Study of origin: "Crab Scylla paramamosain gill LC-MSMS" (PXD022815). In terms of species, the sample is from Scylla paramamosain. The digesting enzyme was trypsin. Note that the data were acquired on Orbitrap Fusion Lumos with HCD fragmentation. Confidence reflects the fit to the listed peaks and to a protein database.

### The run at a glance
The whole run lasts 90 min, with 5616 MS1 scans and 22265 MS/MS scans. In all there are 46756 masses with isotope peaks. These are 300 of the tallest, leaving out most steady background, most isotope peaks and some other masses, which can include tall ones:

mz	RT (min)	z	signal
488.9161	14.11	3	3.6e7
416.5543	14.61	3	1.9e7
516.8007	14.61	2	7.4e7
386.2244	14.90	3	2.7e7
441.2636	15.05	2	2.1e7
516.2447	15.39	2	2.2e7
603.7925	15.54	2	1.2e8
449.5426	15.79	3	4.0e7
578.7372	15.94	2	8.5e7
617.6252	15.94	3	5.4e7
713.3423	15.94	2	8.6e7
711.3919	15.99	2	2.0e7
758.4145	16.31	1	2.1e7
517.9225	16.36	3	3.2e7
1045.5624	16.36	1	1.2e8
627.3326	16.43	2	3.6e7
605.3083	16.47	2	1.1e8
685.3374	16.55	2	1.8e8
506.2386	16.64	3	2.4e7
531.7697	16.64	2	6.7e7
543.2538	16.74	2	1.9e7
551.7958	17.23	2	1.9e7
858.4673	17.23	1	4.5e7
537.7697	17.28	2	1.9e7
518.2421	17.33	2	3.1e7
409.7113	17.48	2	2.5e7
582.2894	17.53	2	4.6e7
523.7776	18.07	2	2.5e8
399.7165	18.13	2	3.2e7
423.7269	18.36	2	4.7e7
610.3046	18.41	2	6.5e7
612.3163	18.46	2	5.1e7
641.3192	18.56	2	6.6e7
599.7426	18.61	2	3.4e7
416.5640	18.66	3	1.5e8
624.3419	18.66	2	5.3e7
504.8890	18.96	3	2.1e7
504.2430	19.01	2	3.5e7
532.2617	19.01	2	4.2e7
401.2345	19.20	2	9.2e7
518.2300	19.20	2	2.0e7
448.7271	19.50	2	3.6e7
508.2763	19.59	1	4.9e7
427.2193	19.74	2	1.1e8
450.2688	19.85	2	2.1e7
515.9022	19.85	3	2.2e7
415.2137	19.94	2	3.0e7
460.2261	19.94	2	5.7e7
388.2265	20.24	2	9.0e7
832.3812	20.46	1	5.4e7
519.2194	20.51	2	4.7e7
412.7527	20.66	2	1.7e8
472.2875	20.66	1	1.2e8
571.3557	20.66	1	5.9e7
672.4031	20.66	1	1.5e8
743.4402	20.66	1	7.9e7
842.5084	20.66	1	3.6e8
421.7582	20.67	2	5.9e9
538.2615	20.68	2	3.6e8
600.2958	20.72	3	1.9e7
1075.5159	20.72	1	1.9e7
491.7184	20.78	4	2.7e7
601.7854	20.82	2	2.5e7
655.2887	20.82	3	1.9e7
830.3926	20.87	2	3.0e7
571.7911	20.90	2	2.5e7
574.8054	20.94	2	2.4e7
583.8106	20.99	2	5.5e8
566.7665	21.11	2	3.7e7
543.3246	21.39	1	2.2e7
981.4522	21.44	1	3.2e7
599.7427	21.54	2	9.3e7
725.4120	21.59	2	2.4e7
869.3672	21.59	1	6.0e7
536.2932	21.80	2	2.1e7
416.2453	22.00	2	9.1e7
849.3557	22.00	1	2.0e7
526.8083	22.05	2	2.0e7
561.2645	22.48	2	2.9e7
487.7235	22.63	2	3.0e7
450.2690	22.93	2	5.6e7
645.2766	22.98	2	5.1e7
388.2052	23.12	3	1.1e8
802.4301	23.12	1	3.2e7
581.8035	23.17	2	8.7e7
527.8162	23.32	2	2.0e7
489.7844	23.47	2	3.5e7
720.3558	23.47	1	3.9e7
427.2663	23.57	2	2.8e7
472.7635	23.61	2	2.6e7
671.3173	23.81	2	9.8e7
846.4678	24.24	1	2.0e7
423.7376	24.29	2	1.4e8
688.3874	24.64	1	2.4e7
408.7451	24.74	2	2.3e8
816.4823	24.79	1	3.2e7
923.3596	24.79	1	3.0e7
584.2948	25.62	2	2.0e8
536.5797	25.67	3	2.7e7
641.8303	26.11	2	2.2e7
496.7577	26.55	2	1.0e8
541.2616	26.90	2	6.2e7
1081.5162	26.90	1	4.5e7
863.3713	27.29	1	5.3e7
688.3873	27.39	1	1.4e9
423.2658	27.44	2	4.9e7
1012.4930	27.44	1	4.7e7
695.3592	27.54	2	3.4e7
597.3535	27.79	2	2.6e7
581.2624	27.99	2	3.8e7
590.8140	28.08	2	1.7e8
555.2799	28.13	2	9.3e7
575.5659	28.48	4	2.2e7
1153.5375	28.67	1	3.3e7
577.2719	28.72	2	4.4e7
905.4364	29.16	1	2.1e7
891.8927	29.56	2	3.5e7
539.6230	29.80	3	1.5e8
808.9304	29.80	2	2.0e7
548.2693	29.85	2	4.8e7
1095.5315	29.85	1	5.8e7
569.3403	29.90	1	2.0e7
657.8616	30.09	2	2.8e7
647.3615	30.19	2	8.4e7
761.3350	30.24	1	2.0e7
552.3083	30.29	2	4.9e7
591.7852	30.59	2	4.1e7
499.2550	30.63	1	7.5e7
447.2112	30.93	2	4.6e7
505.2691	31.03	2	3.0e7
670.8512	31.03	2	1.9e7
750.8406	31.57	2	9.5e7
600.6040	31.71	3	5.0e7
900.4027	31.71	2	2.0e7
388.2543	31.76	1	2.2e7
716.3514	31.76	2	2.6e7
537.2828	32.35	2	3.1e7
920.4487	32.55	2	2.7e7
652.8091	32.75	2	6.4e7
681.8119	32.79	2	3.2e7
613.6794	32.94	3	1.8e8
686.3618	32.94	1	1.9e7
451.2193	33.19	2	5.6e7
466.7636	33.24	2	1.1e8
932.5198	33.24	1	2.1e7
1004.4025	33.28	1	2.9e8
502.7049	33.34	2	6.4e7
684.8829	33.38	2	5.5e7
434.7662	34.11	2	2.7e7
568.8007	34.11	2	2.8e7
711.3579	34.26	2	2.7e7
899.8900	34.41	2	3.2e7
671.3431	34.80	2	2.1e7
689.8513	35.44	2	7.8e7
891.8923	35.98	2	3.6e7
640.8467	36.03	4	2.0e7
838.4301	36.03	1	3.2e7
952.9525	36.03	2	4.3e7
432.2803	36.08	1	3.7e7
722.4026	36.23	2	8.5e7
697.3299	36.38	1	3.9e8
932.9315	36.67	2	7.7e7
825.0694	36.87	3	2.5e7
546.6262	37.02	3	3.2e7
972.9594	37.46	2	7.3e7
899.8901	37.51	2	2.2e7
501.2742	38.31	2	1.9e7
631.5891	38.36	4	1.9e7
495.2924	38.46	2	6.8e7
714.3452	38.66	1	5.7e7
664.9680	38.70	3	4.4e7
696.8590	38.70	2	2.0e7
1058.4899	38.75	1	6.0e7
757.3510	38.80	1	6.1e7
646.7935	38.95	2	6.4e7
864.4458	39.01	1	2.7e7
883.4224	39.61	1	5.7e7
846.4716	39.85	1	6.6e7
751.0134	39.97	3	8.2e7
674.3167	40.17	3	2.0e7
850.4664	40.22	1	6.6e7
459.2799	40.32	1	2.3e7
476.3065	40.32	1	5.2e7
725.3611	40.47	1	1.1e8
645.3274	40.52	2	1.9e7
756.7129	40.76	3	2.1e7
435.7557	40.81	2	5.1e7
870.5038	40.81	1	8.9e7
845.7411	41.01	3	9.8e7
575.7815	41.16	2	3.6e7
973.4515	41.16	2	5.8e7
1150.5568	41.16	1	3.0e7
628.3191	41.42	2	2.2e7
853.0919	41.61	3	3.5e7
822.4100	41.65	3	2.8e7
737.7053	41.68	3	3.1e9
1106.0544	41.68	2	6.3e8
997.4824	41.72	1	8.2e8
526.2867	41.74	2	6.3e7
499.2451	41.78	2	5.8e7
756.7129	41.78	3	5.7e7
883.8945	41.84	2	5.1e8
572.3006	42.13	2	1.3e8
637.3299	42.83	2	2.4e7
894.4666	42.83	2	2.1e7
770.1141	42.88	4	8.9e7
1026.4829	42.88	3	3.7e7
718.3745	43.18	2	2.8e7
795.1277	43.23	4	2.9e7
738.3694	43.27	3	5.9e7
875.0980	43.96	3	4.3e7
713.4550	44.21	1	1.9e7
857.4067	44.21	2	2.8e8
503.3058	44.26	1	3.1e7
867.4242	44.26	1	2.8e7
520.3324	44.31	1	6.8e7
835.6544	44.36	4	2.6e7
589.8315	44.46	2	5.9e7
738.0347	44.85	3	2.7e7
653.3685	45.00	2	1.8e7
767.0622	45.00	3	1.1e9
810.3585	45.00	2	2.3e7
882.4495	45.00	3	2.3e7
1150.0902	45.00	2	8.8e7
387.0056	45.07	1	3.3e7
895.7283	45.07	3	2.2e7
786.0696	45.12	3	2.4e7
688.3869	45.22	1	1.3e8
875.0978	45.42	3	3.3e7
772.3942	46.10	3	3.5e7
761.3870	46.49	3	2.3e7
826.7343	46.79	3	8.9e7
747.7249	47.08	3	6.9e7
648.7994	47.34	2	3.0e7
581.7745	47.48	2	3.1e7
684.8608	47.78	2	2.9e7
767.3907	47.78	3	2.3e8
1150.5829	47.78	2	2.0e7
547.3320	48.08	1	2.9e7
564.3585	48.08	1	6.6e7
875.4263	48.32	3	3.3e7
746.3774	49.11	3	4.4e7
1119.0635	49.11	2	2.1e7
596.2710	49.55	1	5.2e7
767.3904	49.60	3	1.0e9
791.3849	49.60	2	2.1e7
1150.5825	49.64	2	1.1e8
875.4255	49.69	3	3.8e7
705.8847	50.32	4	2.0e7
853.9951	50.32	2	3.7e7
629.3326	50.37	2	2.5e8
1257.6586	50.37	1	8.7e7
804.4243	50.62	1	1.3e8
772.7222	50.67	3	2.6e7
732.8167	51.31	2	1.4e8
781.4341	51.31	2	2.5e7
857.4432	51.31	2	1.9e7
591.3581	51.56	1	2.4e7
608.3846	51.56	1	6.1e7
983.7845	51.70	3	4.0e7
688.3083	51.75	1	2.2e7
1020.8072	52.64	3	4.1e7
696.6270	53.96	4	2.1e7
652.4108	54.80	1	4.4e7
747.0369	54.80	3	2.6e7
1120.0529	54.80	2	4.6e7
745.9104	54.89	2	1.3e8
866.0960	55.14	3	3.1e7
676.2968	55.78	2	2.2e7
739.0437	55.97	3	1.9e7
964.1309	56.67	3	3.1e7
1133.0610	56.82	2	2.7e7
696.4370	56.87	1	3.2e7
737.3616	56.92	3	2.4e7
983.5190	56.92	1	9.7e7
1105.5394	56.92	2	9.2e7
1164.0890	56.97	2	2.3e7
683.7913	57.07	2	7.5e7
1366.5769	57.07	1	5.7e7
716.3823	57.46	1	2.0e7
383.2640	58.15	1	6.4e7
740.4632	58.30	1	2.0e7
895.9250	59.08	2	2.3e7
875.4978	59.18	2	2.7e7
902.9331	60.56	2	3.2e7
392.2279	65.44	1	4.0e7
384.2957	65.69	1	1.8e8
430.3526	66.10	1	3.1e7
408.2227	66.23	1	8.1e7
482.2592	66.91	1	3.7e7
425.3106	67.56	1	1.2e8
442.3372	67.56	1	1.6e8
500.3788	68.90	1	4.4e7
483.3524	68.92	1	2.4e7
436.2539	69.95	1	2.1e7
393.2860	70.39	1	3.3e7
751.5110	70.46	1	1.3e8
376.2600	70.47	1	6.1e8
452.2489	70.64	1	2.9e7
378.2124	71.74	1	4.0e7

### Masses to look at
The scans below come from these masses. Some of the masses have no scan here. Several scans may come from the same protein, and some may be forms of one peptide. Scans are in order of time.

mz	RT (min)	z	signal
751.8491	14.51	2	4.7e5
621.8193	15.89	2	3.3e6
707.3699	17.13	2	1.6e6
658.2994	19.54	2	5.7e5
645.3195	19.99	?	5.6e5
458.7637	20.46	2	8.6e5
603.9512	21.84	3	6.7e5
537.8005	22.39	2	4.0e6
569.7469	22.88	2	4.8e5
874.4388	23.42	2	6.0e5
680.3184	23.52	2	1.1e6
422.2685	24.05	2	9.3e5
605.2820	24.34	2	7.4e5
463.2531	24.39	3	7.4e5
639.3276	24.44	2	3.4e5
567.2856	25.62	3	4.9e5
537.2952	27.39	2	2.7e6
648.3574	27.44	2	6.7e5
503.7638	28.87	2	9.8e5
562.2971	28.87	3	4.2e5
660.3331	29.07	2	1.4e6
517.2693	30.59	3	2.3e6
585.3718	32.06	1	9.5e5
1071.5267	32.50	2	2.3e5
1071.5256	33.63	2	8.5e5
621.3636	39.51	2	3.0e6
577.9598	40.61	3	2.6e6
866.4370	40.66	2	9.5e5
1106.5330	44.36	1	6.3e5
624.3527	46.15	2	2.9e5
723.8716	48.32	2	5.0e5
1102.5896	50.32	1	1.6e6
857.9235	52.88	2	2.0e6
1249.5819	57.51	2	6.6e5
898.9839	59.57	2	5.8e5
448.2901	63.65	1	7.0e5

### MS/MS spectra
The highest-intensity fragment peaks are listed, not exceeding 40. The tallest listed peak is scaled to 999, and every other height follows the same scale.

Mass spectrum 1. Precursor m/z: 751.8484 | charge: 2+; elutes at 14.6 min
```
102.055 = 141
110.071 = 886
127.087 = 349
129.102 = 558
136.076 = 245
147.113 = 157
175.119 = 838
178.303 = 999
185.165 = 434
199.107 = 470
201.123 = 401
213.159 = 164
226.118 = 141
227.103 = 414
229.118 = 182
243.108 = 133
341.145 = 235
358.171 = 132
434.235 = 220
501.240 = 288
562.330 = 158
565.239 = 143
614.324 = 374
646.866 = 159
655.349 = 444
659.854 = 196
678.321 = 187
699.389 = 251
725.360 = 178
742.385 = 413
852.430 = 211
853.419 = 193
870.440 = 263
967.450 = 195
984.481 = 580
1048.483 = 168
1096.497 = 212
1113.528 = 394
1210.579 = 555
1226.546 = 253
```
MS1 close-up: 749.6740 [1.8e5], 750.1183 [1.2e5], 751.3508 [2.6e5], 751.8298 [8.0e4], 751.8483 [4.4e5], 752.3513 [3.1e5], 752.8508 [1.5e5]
Interpreted peaks:
y1 175.12
y4 565.24
y5 678.32
y8 1048.48
b2 229.12
y4-CH4SO 501.24
y5-CH4SO 614.32
y6-CH4SO 742.39
y7-CH4SO 870.44
y8-CH4SO 984.48
y9-CH4SO 1113.53
y10-CH4SO 1210.58
a2 201.12
imm E 102.06
Putative peptide: VEPENQQLM[+15.9949]NER
Match confidence: 0.90

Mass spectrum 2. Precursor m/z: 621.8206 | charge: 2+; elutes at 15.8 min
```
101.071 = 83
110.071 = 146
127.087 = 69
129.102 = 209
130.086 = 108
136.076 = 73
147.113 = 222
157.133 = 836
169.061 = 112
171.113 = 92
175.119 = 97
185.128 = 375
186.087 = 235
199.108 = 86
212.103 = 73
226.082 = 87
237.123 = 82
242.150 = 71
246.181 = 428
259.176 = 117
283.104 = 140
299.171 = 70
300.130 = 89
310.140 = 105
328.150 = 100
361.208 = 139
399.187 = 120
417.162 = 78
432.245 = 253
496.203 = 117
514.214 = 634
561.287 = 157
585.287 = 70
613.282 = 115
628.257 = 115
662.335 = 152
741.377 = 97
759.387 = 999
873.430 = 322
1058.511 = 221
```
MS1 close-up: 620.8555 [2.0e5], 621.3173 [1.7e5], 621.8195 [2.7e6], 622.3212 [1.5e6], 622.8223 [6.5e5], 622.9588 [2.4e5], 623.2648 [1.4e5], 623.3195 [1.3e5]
Interpreted peaks:
y1 147.11
y2 246.18
y3 361.21
y4 432.25
y5 561.29
y6 662.34
y7 759.39
y8 873.43
y10 1058.51
b2 185.13
b3 242.15
y1-H2O 129.10
y1-NH3 130.09
y7-H2O 741.38
a2 157.13
int LG 171.11
int GQ 186.09
int PT 199.11
int NP 212.10
int LGQ 299.17
int GQN 300.13
int PTE-H2O 310.14
int PTE 328.15
int PTEA 399.19
int TEAD 417.16
int PTEAD 514.21
int PTEADV 613.28
imm Q 101.07
Putative peptide: ALGQNPTEADVK
Match confidence: 0.99

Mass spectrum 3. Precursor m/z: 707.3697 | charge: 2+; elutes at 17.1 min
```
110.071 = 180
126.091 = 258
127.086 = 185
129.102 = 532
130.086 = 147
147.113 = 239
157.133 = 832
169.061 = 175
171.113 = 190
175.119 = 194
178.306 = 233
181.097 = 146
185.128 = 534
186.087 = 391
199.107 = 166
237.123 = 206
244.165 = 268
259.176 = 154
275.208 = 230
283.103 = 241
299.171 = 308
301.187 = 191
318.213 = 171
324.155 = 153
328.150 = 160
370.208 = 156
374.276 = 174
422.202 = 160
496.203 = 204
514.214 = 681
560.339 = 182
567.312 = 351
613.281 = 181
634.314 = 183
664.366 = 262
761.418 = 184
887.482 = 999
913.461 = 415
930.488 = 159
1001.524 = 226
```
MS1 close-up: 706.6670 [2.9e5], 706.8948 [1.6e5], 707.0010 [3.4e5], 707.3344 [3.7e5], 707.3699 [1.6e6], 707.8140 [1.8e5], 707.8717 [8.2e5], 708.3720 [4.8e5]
Interpreted peaks: nothing assigned
Putative peptide: no peptide assigned

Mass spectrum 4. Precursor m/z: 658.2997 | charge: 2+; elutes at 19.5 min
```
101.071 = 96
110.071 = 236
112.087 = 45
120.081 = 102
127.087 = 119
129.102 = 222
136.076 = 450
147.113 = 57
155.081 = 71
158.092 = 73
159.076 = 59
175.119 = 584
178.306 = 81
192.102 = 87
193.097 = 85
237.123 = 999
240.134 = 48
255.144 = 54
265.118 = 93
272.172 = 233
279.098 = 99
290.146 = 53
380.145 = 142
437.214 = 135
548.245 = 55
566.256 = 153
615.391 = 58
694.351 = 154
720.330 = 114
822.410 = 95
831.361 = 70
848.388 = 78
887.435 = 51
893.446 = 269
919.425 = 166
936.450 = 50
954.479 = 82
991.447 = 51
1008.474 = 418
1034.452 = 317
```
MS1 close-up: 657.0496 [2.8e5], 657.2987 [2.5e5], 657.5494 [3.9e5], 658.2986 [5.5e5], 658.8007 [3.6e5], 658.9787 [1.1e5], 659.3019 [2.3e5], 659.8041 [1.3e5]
Interpreted peaks: nothing assigned
Putative peptide: unassigned

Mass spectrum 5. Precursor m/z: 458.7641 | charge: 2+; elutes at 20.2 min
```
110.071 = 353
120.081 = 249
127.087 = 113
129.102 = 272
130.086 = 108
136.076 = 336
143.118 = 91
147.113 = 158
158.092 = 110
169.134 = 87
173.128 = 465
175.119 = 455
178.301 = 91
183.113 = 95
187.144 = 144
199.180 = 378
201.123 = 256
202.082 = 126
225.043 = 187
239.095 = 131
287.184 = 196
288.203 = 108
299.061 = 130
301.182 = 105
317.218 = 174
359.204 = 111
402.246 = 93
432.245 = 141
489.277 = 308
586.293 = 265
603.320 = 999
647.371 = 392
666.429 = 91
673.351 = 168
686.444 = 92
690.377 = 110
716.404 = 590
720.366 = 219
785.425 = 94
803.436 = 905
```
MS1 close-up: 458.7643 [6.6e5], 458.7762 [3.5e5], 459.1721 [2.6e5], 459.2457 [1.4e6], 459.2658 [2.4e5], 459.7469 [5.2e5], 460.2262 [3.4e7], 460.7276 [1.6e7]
Interpreted peaks:
y1 175.12
y2 288.20
y3 402.25
y4 489.28
y5 603.32
y6 716.40
y7 803.44
b2 201.12
y1-NH3 158.09
y5-NH3 586.29
y7-H2O 785.43
b2-H2O 183.11
a2 173.13
int NS 202.08
Putative peptide: LSINSNLR
Match confidence: 0.99

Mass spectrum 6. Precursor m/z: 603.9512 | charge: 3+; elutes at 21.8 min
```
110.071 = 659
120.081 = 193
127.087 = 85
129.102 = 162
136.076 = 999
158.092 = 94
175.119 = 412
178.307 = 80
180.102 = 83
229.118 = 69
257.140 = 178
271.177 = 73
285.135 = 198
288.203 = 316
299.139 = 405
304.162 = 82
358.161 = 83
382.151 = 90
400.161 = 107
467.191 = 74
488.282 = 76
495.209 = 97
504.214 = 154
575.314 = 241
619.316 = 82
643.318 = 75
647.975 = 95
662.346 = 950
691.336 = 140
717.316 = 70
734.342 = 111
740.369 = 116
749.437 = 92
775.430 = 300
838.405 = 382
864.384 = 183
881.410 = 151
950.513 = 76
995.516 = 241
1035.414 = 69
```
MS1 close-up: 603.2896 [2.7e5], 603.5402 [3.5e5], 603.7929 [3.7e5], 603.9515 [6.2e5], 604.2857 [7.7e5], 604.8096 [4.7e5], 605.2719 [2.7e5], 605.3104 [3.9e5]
Interpreted peaks:
y1 175.12
y2 288.20
y4 488.28
y5 575.31
y6 662.35
y7 775.43
y9 995.52
b2 285.14
b3 400.16
b9 1035.41
y1-NH3 158.09
y2-NH3 271.18
b3-H2O 382.15
a2 257.14
imm H 110.07
imm F 120.08
imm Y 136.08
Putative peptide: HFDKDGN[+0.9840]GYISSAELR
Match confidence: 0.95

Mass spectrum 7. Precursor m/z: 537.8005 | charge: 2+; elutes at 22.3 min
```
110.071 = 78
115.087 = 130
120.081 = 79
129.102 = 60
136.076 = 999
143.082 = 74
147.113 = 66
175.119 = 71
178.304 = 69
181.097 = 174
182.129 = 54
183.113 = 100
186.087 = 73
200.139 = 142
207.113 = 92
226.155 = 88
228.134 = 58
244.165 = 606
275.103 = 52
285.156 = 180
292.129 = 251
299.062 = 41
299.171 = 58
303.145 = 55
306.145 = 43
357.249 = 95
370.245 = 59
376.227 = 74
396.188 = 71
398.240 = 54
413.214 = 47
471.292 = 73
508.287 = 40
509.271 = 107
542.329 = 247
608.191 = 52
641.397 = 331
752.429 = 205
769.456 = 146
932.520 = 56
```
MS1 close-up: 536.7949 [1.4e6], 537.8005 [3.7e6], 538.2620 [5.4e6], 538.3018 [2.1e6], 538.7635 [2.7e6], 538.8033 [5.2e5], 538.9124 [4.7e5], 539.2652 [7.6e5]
Interpreted peaks:
y1 147.11
y2 244.17
y3 357.25
y4 471.29
y5 542.33
y6 641.40
y7 769.46
y8 932.52
b2 143.08
b3 306.15
y1-H2O 129.10
y2-H2O 226.16
y7-NH3 752.43
a2 115.09
int AN 186.09
int QV-CO 200.14
int QV 228.13
int VAN 285.16
int YQ 292.13
int QVA 299.17
int VANL 398.24
int QVAN 413.21
imm Y 136.08
Putative peptide: AAYQVANLPK
Match confidence: 0.99

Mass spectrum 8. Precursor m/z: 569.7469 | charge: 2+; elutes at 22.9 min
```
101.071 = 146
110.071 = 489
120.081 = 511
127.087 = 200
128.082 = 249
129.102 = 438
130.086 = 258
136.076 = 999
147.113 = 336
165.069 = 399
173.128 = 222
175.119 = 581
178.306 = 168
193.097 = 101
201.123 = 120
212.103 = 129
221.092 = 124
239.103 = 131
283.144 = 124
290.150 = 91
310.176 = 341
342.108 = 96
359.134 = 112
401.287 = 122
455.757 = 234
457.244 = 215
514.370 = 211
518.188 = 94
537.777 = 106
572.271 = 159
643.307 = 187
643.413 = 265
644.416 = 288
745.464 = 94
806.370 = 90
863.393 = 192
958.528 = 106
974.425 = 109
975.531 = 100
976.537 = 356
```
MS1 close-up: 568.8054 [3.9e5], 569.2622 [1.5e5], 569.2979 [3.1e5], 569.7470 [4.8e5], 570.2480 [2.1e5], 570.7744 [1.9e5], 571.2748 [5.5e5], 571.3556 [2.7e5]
Interpreted peaks:
y1 147.11
y2 310.18
y3 457.24
y4 572.27
y5 643.31
y6 806.37
y7 863.39
y1-H2O 129.10
y1-NH3 130.09
y8-NH3 974.43
b2-CH4SO 212.10
imm Q 101.07
imm F 120.08
imm Y 136.08
Putative peptide: M[+15.9949]QGYADFYK
Match confidence: 0.99

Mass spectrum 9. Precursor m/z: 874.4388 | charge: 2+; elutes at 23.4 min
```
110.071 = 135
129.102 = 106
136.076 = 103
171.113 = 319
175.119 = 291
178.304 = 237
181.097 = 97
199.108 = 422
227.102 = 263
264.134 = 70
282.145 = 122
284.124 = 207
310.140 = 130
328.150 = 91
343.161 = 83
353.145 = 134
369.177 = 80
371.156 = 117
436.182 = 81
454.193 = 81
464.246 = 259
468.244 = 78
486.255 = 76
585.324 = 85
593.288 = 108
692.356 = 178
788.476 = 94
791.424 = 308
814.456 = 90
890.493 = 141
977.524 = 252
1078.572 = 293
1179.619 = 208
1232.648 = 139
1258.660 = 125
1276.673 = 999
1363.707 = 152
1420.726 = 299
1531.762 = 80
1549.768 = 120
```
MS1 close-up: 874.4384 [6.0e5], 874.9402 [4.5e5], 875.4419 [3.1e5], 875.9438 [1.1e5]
Interpreted peaks:
y1 175.12
y4 464.25
y5 593.29
y6 692.36
y7 791.42
y8 890.49
y9 977.52
y10 1078.57
y11 1179.62
y12 1276.67
y13 1363.71
y14 1420.73
y15 1549.77
b2 199.11
b3 328.15
y12-H2O 1258.66
y15-H2O 1531.76
b2-H2O 181.10
b3-H2O 310.14
b5-H2O 454.19
a2 171.11
int PE 227.10
int PEG 284.12
int GSPT 343.16
int PEGS 371.16
int PTTSV 486.26
int PTTSVV 585.32
Putative peptide: TPEGSPTTSVVVETSTR
Match confidence: 0.99

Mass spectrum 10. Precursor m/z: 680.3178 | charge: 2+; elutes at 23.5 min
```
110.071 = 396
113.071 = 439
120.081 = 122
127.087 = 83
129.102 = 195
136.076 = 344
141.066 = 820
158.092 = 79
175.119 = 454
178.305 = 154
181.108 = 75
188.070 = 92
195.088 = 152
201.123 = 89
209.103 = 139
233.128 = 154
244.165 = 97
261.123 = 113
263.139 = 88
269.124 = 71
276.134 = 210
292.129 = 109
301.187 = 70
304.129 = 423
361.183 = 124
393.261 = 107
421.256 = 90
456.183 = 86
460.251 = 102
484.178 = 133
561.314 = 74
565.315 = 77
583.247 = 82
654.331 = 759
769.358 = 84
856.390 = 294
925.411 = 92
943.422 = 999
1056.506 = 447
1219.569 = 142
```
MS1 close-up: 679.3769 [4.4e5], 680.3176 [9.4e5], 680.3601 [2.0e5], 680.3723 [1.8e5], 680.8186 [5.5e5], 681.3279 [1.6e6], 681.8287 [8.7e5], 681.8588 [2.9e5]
Interpreted peaks:
y1 175.12
y3 361.18
y4 460.25
y6 654.33
y7 769.36
y8 856.39
y9 943.42
y10 1056.51
y11 1219.57
b1 141.07
b2 304.13
y1-NH3 158.09
y9-H2O 925.41
a1 113.07
a2 276.13
int GH 195.09
int IS 201.12
imm H 110.07
imm Y 136.08
Putative peptide: [+43.0058]-PYISSDGHVGER
Match confidence: 0.80

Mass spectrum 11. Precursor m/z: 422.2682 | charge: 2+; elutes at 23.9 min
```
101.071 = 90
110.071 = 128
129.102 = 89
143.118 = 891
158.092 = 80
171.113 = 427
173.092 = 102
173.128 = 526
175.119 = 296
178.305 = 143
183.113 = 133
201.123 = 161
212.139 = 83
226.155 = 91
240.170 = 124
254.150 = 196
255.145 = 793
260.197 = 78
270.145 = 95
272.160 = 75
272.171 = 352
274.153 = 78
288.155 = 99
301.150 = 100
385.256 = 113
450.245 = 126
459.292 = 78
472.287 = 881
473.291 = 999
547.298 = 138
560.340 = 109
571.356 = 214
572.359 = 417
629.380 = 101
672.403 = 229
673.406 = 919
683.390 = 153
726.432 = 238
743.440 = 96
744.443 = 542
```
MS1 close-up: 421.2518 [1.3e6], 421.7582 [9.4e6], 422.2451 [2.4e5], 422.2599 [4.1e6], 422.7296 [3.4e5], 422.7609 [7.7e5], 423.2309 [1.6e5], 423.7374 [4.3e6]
Interpreted peaks:
y2 260.20
y4 459.29
y5 560.34
b2 171.11
y1-H2O 129.10
y5-NH3 2+ 272.16
a2 143.12
imm Q 101.07
Putative peptide: GLLTAQIK
Match confidence: 0.70

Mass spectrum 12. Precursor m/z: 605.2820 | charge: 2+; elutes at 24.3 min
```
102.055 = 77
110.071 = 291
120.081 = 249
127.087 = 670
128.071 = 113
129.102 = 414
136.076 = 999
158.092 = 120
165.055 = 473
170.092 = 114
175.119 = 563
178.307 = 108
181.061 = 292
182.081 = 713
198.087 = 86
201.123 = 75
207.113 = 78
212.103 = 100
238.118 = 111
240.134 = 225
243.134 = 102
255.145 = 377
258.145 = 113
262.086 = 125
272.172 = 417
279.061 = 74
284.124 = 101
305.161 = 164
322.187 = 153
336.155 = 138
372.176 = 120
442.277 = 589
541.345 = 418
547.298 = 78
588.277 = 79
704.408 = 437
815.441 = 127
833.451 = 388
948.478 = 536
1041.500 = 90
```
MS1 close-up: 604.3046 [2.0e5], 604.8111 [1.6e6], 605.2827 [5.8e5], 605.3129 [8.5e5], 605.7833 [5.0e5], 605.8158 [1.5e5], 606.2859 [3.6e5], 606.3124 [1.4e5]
Interpreted peaks:
y1 175.12
y2 272.17
y4 442.28
y5 541.35
y6 704.41
y7 833.45
y8 948.48
b2 262.09
y1-NH3 158.09
y2-NH3 255.15
y7-H2O 815.44
b2-CH4SO 198.09
imm E 102.06
imm Y 136.08
Putative peptide: NM[+15.9949]DEYVGIPR
Match confidence: 0.99

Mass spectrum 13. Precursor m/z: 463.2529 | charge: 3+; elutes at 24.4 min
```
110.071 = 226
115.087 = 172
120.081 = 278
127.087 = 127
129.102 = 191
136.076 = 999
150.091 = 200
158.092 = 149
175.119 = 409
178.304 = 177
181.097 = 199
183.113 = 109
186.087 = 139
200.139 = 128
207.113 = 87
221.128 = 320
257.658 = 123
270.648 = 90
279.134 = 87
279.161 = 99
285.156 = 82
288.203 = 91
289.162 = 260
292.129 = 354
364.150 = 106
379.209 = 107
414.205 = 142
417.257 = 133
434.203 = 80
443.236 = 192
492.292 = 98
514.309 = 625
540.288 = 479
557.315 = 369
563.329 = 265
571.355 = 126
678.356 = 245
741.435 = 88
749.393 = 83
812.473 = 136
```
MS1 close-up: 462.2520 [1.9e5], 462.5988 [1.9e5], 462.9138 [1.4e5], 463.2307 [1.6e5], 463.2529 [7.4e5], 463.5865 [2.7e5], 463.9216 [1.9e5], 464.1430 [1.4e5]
Interpreted peaks: nothing assigned
Putative peptide: unidentified

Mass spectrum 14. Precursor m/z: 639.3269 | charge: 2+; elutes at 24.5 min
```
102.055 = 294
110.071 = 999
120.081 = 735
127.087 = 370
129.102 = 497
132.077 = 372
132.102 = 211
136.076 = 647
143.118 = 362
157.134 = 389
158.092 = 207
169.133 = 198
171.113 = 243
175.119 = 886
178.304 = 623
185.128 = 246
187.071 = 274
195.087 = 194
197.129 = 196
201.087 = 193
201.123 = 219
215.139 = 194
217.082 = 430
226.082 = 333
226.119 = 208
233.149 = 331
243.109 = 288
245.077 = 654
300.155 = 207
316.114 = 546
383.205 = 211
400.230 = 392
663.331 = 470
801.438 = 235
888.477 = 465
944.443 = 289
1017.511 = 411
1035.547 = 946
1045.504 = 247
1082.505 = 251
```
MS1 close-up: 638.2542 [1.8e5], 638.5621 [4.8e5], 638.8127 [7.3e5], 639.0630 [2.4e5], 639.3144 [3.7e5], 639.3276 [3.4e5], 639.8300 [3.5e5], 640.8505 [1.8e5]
Interpreted peaks:
y1 132.10
y2 233.15
y7 801.44
y8 888.48
y9 1035.55
b2 243.11
b9 1045.50
y2-H2O 215.14
b2-NH3 226.08
a9 1017.51
imm E 102.06
imm F 120.08
Putative peptide: NQFSRPVSETL
Match confidence: 0.99

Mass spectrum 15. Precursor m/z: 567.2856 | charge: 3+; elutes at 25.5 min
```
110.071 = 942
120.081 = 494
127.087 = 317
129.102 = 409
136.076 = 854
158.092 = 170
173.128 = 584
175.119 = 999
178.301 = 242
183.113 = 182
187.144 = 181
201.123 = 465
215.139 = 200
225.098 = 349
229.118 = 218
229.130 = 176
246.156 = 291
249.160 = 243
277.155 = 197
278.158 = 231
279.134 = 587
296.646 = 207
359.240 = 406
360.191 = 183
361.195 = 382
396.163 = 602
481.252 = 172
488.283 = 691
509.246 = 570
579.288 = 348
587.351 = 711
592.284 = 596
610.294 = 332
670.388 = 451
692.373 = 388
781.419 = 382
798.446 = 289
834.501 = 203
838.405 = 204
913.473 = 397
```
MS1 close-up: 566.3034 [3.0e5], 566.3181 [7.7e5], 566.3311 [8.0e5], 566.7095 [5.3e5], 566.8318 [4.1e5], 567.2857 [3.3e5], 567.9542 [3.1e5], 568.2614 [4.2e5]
Interpreted peaks:
y1 175.12
y2 246.16
y3 359.24
y4 488.28
y5 587.35
b2 225.10
b4 396.16
b5 509.25
b6 610.29
b8 838.41
y1-NH3 158.09
y2-NH3 229.13
y6-CH4SO 670.39
y7-CH4SO 798.45
y8-CH4SO 913.47
b6-H2O 592.28
b6-H2O 2+ 296.65
a5 481.25
int LT-CO 187.14
int LD-CO 201.12
int LT 215.14
int LD 229.12
imm H 110.07
Putative peptide: HSGNLTLDQM[+15.9949]VEIAR
Match confidence: 0.99

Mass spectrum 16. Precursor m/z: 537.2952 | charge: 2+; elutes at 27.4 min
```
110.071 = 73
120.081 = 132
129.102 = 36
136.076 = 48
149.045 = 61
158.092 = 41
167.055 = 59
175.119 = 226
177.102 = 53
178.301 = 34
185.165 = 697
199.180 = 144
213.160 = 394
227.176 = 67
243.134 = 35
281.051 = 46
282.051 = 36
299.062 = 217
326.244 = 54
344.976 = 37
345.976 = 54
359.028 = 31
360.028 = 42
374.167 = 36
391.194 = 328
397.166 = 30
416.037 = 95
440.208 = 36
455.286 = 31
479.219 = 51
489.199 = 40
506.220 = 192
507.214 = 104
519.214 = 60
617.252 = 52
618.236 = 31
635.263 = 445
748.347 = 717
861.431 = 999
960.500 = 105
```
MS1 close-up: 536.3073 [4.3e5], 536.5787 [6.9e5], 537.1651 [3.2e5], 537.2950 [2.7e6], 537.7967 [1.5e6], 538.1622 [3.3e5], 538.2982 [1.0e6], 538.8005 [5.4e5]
Interpreted peaks:
y1 175.12
y3 391.19
y4 506.22
y5 635.26
y6 748.35
y7 861.43
y8 960.50
b2 213.16
b3 326.24
y1-NH3 158.09
y3-NH3 374.17
y4-NH3 489.20
y5-H2O 617.25
y5-NH3 618.24
a2 185.17
int IL-CO 199.18
int IL 227.18
int LE 243.13
int VILE 455.29
Putative peptide: LVILEDSER
Match confidence: 0.99

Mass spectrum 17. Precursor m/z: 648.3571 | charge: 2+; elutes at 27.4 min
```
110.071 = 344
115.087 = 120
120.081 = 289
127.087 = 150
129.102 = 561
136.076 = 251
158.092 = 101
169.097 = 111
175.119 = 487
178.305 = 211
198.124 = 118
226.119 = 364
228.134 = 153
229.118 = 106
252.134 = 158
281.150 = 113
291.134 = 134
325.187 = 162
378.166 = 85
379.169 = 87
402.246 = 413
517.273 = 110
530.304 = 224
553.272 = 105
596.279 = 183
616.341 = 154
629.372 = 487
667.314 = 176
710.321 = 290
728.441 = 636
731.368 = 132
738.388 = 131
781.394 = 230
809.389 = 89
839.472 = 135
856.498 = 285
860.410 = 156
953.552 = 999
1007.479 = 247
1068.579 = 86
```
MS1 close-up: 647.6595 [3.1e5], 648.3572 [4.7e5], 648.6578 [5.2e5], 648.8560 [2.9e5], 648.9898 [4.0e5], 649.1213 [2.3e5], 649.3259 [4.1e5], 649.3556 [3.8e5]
Interpreted peaks:
y1 175.12
y3 402.25
y4 530.30
y5 629.37
y6 728.44
y7 856.50
y8 953.55
y9 1068.58
b3 228.13
y1-NH3 158.09
y7-NH3 839.47
int PQ-CO 198.12
int PQ 226.12
int LD 229.12
int PQV 325.19
Putative peptide: GGLDPQVVQQVR
Match confidence: 0.99

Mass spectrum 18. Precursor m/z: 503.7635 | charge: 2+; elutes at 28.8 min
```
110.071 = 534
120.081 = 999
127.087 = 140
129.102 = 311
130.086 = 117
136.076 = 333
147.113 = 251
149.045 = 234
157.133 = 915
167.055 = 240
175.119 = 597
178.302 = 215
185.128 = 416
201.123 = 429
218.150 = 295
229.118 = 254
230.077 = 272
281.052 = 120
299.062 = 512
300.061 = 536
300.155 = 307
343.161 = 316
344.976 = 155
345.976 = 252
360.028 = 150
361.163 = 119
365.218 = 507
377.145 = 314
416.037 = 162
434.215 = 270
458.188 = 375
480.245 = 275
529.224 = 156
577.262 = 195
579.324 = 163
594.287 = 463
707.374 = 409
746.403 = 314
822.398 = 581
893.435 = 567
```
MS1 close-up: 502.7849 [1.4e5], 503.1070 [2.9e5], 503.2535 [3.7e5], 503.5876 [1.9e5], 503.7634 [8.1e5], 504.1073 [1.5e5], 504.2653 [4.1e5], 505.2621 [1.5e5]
Interpreted peaks:
y1 147.11
y2 218.15
y3 365.22
y4 480.25
y5 594.29
y6 707.37
y7 822.40
y8 893.44
b2 185.13
b3 300.16
y1-H2O 129.10
y1-NH3 130.09
y2-NH3 201.12
y5-NH3 577.26
a2 157.13
int DI 229.12
int ND 230.08
int DIN 343.16
int NDF 377.15
int DIND 458.19
imm F 120.08
Putative peptide: LADINDFAK
Match confidence: 0.99

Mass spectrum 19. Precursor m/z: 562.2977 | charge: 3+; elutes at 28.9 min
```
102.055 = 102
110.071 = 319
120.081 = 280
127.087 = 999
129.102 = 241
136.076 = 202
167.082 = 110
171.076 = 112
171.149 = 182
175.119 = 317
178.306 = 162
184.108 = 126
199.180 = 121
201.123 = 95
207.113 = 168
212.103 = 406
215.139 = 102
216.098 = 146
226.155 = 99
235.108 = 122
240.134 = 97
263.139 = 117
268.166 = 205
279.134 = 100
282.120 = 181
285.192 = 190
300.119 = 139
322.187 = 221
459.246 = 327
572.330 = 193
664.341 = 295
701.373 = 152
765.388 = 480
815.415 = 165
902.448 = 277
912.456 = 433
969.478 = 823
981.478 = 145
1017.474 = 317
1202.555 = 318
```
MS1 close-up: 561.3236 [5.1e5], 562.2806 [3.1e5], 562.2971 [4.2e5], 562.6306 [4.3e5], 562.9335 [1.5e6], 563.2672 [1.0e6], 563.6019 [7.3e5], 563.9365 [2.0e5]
Interpreted peaks:
y1 175.12
y2 322.19
y3 459.25
y4 572.33
y5 701.37
y6 815.42
y7 902.45
y8 1017.47
y10 1202.56
b2 285.19
b2-NH3 268.17
imm E 102.06
imm H 110.07
imm F 120.08
Putative peptide: LK[+43.0058]VVGQDSNEIHFR
Match confidence: 0.85

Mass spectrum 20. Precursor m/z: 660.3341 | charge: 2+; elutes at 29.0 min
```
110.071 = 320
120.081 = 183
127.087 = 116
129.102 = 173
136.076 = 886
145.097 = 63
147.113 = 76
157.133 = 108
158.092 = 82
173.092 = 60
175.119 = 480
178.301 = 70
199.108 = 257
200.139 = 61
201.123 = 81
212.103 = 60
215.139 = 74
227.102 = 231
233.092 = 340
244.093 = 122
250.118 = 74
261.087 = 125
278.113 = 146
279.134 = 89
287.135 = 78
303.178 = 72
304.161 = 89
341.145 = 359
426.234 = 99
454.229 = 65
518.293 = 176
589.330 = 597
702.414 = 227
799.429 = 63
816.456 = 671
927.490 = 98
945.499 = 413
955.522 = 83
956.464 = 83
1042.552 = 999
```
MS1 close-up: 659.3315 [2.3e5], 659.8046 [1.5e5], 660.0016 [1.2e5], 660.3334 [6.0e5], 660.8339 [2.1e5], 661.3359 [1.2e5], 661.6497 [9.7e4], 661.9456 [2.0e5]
Interpreted peaks:
y1 175.12
y2 304.16
y4 518.29
y5 589.33
y6 702.41
y7 816.46
y8 945.50
y9 1042.55
b2 278.11
y1-NH3 158.09
y2-NH3 287.14
y7-NH3 799.43
y8-H2O 927.49
b2-NH3 261.09
a2 250.12
int AT-CO 145.10
int AT 173.09
int PE-CO 199.11
int NP 212.10
int TL 215.14
int PE 227.10
int EN 244.09
int NPE 341.15
int PENI 454.23
imm Y 136.08
Putative peptide: YNPENIATLER
Match confidence: 0.99

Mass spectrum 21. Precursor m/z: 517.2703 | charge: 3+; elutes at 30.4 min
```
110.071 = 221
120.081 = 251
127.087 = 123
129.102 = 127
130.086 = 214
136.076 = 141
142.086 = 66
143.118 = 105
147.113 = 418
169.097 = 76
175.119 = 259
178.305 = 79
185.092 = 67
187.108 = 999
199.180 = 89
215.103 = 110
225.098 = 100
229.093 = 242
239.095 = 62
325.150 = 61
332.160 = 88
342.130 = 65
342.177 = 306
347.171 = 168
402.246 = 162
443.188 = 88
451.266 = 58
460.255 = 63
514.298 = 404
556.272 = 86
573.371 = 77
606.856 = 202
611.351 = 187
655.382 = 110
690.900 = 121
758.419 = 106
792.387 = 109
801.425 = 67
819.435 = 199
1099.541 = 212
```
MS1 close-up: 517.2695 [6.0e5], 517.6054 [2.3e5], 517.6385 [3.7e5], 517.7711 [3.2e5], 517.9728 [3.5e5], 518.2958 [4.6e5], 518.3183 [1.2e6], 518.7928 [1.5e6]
Interpreted peaks:
y1 175.12
y4 514.30
y5 611.35
y6 758.42
y9 1099.54
b4 451.27
b7 792.39
a2 199.18
int PED 342.13
imm H 110.07
imm F 120.08
Putative peptide: ILSHPEDFPPIER
Match confidence: 0.85

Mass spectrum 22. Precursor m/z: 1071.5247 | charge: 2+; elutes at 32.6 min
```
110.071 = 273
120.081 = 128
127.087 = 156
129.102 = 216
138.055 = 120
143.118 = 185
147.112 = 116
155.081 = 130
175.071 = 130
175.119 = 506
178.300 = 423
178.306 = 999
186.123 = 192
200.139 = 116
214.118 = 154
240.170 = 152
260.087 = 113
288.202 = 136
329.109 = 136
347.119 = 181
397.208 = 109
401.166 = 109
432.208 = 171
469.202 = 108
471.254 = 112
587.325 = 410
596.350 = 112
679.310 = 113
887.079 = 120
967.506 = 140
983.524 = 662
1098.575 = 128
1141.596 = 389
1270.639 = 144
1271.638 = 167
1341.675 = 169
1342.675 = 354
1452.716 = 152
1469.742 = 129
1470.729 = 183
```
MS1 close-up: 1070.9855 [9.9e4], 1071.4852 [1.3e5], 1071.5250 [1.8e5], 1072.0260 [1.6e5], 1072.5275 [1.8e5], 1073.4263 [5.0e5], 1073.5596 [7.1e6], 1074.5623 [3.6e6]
Interpreted peaks:
y1 175.12
y2 288.20
y5 587.33
y9 983.52
y11 1141.60
y12 1270.64
y13 1341.68
y14 1469.74
b2 175.07
b4 347.12
y14-NH3 1452.72
b4-H2O 329.11
int SN[+0.9840]G 260.09
int PGIE 397.21
y12 iso1 1271.64
Putative peptide: SSN[+0.9840]GINVQAEGTPGIEGQNIR
Match confidence: 0.90

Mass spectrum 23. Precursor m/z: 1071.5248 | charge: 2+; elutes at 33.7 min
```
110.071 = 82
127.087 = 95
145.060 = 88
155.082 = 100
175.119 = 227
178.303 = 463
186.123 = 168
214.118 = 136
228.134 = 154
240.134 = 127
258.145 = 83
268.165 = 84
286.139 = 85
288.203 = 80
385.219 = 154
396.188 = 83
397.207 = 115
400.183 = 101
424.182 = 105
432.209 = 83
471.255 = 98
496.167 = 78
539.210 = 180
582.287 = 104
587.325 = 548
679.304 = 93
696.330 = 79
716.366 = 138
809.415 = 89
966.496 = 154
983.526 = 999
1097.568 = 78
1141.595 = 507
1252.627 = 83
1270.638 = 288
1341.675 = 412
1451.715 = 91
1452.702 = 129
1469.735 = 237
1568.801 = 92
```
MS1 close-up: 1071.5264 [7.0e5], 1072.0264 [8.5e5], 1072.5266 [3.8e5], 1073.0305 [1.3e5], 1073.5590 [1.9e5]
The same precursor as scan 22. Shared peaks include scan 22's y1, y2, y5, y9, y11, y12, y13 and y14.
Interpreted peaks:
y1 175.12
y2 288.20
y5 587.33
y6 716.37
y9 983.53
y11 1141.60
y12 1270.64
y13 1341.68
y14 1469.74
y15 1568.80
y3-NH3 385.22
y9-NH3 966.50
y12-H2O 1252.63
y14-H2O 1451.72
y14-NH3 1452.70
int PG-CO 127.09
int PG 155.08
int NV-CO 186.12
int NV 214.12
int IN 228.13
int PGI 268.17
int N[+0.9840]GI 286.14
int PGIE 397.21
int N[+0.9840]GIN 400.18
int PGIEGQ 582.29
Putative peptide: SSN[+0.9840]GINVQAEGTPGIEGQNIR
Match confidence: 0.85
Not ruled out: SSNGIN[+0.9840]VQAEGTPGIEGQNIR (prob. 0.10)
The fragments leave the site open.

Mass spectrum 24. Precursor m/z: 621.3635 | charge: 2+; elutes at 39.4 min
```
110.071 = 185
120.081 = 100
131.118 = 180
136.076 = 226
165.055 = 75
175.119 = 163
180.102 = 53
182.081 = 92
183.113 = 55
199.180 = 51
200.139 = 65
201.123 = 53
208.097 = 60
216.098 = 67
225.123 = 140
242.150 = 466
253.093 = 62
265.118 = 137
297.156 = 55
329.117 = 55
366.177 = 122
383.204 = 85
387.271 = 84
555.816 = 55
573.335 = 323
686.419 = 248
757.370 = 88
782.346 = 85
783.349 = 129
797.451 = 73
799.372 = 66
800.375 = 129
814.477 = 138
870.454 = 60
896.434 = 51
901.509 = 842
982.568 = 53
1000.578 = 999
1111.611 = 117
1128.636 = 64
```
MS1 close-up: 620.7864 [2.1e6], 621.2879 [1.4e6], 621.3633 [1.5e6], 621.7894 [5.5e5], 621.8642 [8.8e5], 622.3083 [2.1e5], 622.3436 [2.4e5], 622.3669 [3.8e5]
Interpreted peaks:
y1 175.12
y3 387.27
y5 573.34
y6 686.42
y7 814.48
y8 901.51
y9 1000.58
y10 1128.64
b2 242.15
y7-NH3 797.45
y9-H2O 982.57
y10-NH3 1111.61
y10-H2O 2+ 555.82
b2-NH3 225.12
int SQ 216.10
Putative peptide: IQVSQIGEVLR
Match confidence: 0.99

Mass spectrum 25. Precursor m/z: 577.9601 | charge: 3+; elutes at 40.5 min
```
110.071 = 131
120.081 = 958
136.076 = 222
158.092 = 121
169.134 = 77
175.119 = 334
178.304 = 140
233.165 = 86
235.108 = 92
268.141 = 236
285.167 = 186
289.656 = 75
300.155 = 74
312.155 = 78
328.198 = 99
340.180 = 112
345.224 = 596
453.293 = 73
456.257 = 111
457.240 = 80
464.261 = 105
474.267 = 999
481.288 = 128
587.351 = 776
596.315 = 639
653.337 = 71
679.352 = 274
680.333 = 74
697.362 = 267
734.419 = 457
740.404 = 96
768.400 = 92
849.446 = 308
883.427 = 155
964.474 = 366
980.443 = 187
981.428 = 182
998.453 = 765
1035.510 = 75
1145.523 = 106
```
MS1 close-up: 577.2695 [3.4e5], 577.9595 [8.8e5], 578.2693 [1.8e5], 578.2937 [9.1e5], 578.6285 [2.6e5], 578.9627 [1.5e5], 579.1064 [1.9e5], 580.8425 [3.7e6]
Interpreted peaks:
y1 175.12
y3 345.22
y4 474.27
y5 587.35
y6 734.42
y7 849.45
y8 964.47
y9 1035.51
b2 285.17
b4 481.29
b5 596.32
b6 697.36
b7 768.40
b8 883.43
b9 998.45
b10 1145.52
y1-NH3 158.09
y3-NH3 328.20
y4-H2O 456.26
y4-NH3 457.24
b2-NH3 268.14
b4-NH3 464.26
b5-H2O 2+ 289.66
b6-H2O 679.35
b6-NH3 680.33
b6-H2O 2+ 340.18
b9-H2O 980.44
b9-NH3 981.43
a4 453.29
a7 740.40
int IEG 300.16
int PVD 312.16
imm F 120.08
Putative peptide: QRPVDTADDFIEGLR
Match confidence: 0.99

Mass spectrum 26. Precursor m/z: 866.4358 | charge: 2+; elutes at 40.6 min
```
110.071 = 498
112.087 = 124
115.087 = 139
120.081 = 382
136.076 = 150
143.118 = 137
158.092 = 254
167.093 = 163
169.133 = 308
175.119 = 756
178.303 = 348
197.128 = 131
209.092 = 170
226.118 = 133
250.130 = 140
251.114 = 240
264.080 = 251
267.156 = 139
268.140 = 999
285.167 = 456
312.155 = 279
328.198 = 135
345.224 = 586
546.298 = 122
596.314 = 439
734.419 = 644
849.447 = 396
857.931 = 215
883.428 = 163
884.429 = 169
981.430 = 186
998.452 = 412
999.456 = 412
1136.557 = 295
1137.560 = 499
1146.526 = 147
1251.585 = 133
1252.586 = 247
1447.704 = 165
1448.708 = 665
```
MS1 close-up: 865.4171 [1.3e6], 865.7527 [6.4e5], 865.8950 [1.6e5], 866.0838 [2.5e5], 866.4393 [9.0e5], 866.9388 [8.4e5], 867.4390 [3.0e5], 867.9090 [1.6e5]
The same neutral mass as scan 25, in a different charge state and at about the same time. The peaks in common include scan 25's b2, b5, b8, b9, y1, y3, y6 and y7.
Interpreted peaks:
y1 175.12
y3 345.22
y6 734.42
y7 849.45
y10 1136.56
y11 1251.59
y13 1447.70
b2 285.17
b5 596.31
b8 883.43
b9 998.45
y1-NH3 158.09
y3-NH3 328.20
b2-H2O 267.16
b2-NH3 268.14
b9-NH3 981.43
prec-NH3 2+ 857.93
int PV-CO 169.13
int PV 197.13
int PVD 312.16
imm R-NH3 112.09
imm F 120.08
b8 iso1 884.43
b9 iso1 999.46
Putative peptide: QRPVDTADDFIEGLR
Match confidence: 0.99

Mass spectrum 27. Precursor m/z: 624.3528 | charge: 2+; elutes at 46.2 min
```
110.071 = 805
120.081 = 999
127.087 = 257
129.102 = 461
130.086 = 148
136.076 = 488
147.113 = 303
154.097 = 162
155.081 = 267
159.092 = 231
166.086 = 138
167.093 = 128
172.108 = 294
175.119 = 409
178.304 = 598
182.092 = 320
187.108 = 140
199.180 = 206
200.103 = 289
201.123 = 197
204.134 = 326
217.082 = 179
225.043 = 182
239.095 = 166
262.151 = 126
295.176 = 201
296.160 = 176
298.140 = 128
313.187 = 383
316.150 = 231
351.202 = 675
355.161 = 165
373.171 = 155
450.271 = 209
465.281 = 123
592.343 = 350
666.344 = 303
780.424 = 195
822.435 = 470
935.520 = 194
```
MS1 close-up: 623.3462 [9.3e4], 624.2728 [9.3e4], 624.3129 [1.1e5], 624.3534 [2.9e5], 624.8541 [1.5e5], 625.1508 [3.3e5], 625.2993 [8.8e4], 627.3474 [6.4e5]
Interpreted peaks:
y1 147.11
y2 204.13
y3 351.20
y4 450.27
y6 666.34
y8 822.44
y9 935.52
b2 200.10
b3 313.19
y1-H2O 129.10
y1-NH3 130.09
y2-NH3 187.11
b2-H2O 182.09
b3-H2O 295.18
b3-NH3 296.16
b5-H2O 465.28
b8-H2O 780.42
a2 172.11
int SE 217.08
int VSE-H2O 298.14
int VSE 316.15
int GVSE 373.17
imm F 120.08
Putative peptide: QALLGVSEVFGK
Match confidence: 0.99

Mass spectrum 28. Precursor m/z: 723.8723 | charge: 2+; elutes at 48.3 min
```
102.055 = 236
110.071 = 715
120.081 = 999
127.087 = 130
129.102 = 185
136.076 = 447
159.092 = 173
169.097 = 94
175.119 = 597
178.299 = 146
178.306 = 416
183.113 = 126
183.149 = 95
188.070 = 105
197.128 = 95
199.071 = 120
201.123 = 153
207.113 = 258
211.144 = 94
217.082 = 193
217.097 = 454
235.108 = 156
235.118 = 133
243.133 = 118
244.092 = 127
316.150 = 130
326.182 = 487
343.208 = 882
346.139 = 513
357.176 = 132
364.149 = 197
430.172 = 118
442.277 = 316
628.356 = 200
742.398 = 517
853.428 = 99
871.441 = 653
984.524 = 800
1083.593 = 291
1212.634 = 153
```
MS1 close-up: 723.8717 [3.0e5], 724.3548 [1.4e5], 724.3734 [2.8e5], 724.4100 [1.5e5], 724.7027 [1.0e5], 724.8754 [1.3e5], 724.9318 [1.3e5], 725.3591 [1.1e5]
Interpreted peaks:
y1 175.12
y3 343.21
y4 442.28
y5 628.36
y6 742.40
y7 871.44
y8 984.52
y9 1083.59
y10 1212.63
b2 235.11
b3 364.15
y3-NH3 326.18
y7-H2O 853.43
b2-H2O 217.10
b3-H2O 346.14
a2 207.11
int PA 169.10
int VP 197.13
int SE-H2O 199.07
int SE 217.08
int LE 243.13
int EN 244.09
int SEV 316.15
int LEN 357.18
int ENW 430.17
imm E 102.06
imm F 120.08
imm W 159.09
Putative peptide: FSEVLENWVPAR
Match confidence: 0.99

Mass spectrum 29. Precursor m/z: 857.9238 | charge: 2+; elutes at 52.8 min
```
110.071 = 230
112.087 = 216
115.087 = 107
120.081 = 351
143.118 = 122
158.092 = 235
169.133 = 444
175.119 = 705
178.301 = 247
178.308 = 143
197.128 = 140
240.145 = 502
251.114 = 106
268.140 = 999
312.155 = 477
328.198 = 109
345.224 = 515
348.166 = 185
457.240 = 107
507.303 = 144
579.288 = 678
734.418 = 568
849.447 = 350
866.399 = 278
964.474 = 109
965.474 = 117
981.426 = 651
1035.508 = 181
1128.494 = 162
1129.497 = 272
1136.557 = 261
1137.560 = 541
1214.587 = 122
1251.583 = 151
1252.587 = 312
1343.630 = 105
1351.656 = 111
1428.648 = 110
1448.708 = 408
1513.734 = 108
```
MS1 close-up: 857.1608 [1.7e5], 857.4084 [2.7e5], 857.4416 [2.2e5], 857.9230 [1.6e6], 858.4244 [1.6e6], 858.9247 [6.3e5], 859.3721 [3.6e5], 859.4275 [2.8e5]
Compared with scan 26, this peptide measures about 17.02 Da lighter. The peaks in common include that scan's y1, y3, y6, y7, y10 and y11. Shifted by that mass: that scan's b2 to 268.14, b5 to 579.29, b8 to 866.40, b9 to 981.43.
Interpreted peaks:
y1 175.12
y3 345.22
y6 734.42
y7 849.45
y8 964.47
y9 1035.51
y10 1136.56
y11 1251.58
b2 268.14
b5 579.29
b8 866.40
b9 981.43
b10 1128.49
y1-NH3 158.09
y3-NH3 328.20
y4-NH3 457.24
b2-NH3 251.11
b3-NH3 348.17
a2 240.15
int PV-CO 169.13
int PV 197.13
int PVD 312.16
imm R-NH3 112.09
imm F 120.08
y8 iso1 965.47
Putative peptide: [-17.0265]-QRPVDTADDFIEGLR
Match confidence: 0.99

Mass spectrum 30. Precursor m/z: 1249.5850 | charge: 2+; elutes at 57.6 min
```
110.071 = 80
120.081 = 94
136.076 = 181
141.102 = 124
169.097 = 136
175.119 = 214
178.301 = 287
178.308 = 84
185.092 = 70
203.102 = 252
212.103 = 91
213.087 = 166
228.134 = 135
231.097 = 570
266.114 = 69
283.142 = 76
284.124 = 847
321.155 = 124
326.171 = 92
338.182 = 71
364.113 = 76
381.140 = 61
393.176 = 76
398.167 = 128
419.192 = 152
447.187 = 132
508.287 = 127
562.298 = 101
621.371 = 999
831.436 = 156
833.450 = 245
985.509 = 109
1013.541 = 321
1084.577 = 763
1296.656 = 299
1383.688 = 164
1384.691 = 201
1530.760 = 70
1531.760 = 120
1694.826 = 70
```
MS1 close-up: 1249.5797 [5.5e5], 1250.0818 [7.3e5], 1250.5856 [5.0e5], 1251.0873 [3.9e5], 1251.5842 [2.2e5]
Interpreted peaks:
y1 175.12
y2 338.18
y4 508.29
y5 621.37
y7 833.45
b2 231.10
y2-NH3 321.16
y9-CH4SO 1013.54
y10-CH4SO 1084.58
y12-CH4SO 1296.66
y13-CH4SO 1383.69
y14-CH4SO 1530.76
b2-H2O 213.09
b3-H2O 326.17
a2 203.10
int NPA 283.14
int PAD 284.12
int YFS 398.17
int PADY 447.19
imm F 120.08
imm Y 136.08
y13-CH4SO iso1 1384.69
y14-CH4SO iso1 1531.76
Putative peptide: TEINPADYFSPDAPM[+15.9949]PDLGLYR
Match confidence: 0.85

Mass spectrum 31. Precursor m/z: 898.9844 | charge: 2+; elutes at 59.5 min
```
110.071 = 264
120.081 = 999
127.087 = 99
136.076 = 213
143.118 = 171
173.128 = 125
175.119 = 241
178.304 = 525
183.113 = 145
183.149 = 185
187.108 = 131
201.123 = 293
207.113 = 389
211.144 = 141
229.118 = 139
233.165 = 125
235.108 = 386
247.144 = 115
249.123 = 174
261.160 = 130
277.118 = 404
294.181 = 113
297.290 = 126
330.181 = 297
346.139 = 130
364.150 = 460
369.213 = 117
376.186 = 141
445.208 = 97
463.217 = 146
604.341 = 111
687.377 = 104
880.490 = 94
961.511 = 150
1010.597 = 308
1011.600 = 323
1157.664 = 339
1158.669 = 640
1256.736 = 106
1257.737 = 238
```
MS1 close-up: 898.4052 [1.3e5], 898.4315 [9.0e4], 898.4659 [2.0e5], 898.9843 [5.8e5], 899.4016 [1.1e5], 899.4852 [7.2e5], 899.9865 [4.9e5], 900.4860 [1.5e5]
Interpreted peaks:
y1 175.12
y5 604.34
y8 961.51
b2 201.12
y6-CH4SO 687.38
y9-CH4SO 1010.60
y10-CH4SO 1157.66
y11-CH4SO 1256.74
b2-H2O 183.11
b3-H2O 330.18
a2 173.13
int SFE-H2O 346.14
int SFE 364.15
int FEV 376.19
int SFEV 463.22
imm F 120.08
y9-CH4SO iso1 1011.60
Putative peptide: ISFEVFLPIM[+15.9949]QTISR
Match confidence: 0.90

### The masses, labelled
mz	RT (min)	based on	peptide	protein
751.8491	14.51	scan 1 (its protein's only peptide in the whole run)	VEPENQQLM[+15.9949]NER	Elongin-B (A0AAW0UR98) (rests on one peptide)
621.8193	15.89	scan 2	ALGQNPTEADVK	EF-hand domain-containing protein (A0AAW0UJF5)
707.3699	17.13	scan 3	unknown	-
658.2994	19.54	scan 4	unknown	-
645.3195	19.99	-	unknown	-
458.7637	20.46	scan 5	LSINSNLR	Transferrin-like domain-containing protein (A0AAW0UVA1)
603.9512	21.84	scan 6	HFDKDGN[+0.9840]GYISSAELR	EF-hand domain-containing protein (A0AAW0UJF5)
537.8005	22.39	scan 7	AAYQVANLPK	Ubiquitin-fold modifier-conjugating enzyme 1 (A0AAW0TJH5)
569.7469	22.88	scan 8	M[+15.9949]QGYADFYK	Mitochondrial cytochrome c oxidase subunit VIc/VIIs domain-containing protein (A0AAW0TAD9)
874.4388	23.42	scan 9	TPEGSPTTSVVVETSTR	Laminin subunit alpha (A0AAW0TGI6)
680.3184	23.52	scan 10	[+43.0058]-PYISSDGHVGER (uncertain)	Selenoprotein K (A0AAW0UN10), if the peptide is right
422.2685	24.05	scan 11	GLLTAQIK (uncertain)	Mitochondrial cytochrome c oxidase subunit VIc/VIIs domain-containing protein (A0AAW0TAD9), if the peptide is right
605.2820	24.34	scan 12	NM[+15.9949]DEYVGIPR	Glucosamine-6-phosphate isomerase (A0AAW0TZY7)
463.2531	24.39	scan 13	unknown	-
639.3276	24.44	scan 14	NQFSRPVSETL	Collagen IV NC1 domain-containing protein (A0AAW0U358)
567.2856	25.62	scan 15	HSGNLTLDQM[+15.9949]VEIAR	Large ribosomal subunit protein uL11 (A0AAW0TLR2)
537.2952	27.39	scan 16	LVILEDSER	Glucosamine-6-phosphate isomerase (A0AAW0TZY7)
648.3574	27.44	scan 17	GGLDPQVVQQVR	Laminin subunit alpha (A0AAW0TGI6)
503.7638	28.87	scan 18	LADINDFAK	Ubiquitin-fold modifier-conjugating enzyme 1 (A0AAW0TJH5)
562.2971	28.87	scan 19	LK[+43.0058]VVGQDSNEIHFR	Small ubiquitin-related modifier (E3UTM7)
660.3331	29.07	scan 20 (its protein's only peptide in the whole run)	YNPENIATLER	Eukaryotic translation initiation factor 3 subunit K (A0AAW0UZL5) (rests on one peptide)
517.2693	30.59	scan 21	ILSHPEDFPPIER	NADH dehydrogenase [ubiquinone] 1 subunit C2 (A0AAW0TZ57)
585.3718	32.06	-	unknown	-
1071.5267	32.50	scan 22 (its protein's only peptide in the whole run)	SSN[+0.9840]GINVQAEGTPGIEGQNIR	Uncharacterized protein (A0AAW0SRN3) (rests on one peptide)
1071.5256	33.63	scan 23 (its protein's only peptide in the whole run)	SSN[+0.9840]GINVQAEGTPGIEGQNIR (site uncertain)	Uncharacterized protein (A0AAW0SRN3) (rests on one peptide)
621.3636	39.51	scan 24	IQVSQIGEVLR	EF-hand domain-containing protein (A0AAW0UJF5)
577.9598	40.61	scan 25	QRPVDTADDFIEGLR	EF-hand domain-containing protein (A0AAW0UJF5)
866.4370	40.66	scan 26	QRPVDTADDFIEGLR	EF-hand domain-containing protein (A0AAW0UJF5)
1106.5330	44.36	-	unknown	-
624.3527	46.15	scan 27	QALLGVSEVFGK	Transferrin-like domain-containing protein (A0AAW0UVA1)
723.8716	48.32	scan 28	FSEVLENWVPAR	NADH dehydrogenase [ubiquinone] 1 subunit C2 (A0AAW0TZ57)
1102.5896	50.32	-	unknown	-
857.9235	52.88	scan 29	[-17.0265]-QRPVDTADDFIEGLR	EF-hand domain-containing protein (A0AAW0UJF5)
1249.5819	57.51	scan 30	TEINPADYFSPDAPM[+15.9949]PDLGLYR	NADH dehydrogenase [ubiquinone] 1 subunit C2 (A0AAW0TZ57)
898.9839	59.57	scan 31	ISFEVFLPIM[+15.9949]QTISR	EF-hand domain-containing protein (A0AAW0UJF5)
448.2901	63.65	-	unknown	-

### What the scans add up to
- Scans 2, 6, 24, 25, 26, 29 and 31: 5 peptides of EF-hand domain-containing protein (O3P69_003673, A0AAW0UJF5). These scans cover residues 114-136 and 148-193 of its 234 residues.
- Scans 5 and 27: 2 peptides of Transferrin-like domain-containing protein (O3P69_000894, A0AAW0UVA1). These scans cover residues 676-687 and 801-808 of its 1377 residues.
- Scans 7 and 18: 2 peptides of Ubiquitin-fold modifier-conjugating enzyme 1 (O3P69_017918, A0AAW0TJH5). These scans cover residues 84-92 and 109-118 of its 311 residues.
- Scans 9 and 17: 2 peptides of Laminin subunit alpha (O3P69_010835, A0AAW0TGI6). These scans cover residues 1073-1089 and 3464-3475 of its 3695 residues.
- Scans 12 and 16: 2 peptides of Glucosamine-6-phosphate isomerase (O3P69_013389, A0AAW0TZY7). These scans cover residues 67-75 and 134-143 of its 343 residues.
- Scans 21, 28 and 30: 3 peptides of NADH dehydrogenase [ubiquinone] 1 subunit C2 (O3P69_017206, A0AAW0TZ57). These scans cover residues 7-28, 95-107 and 110-121 of its 121 residues.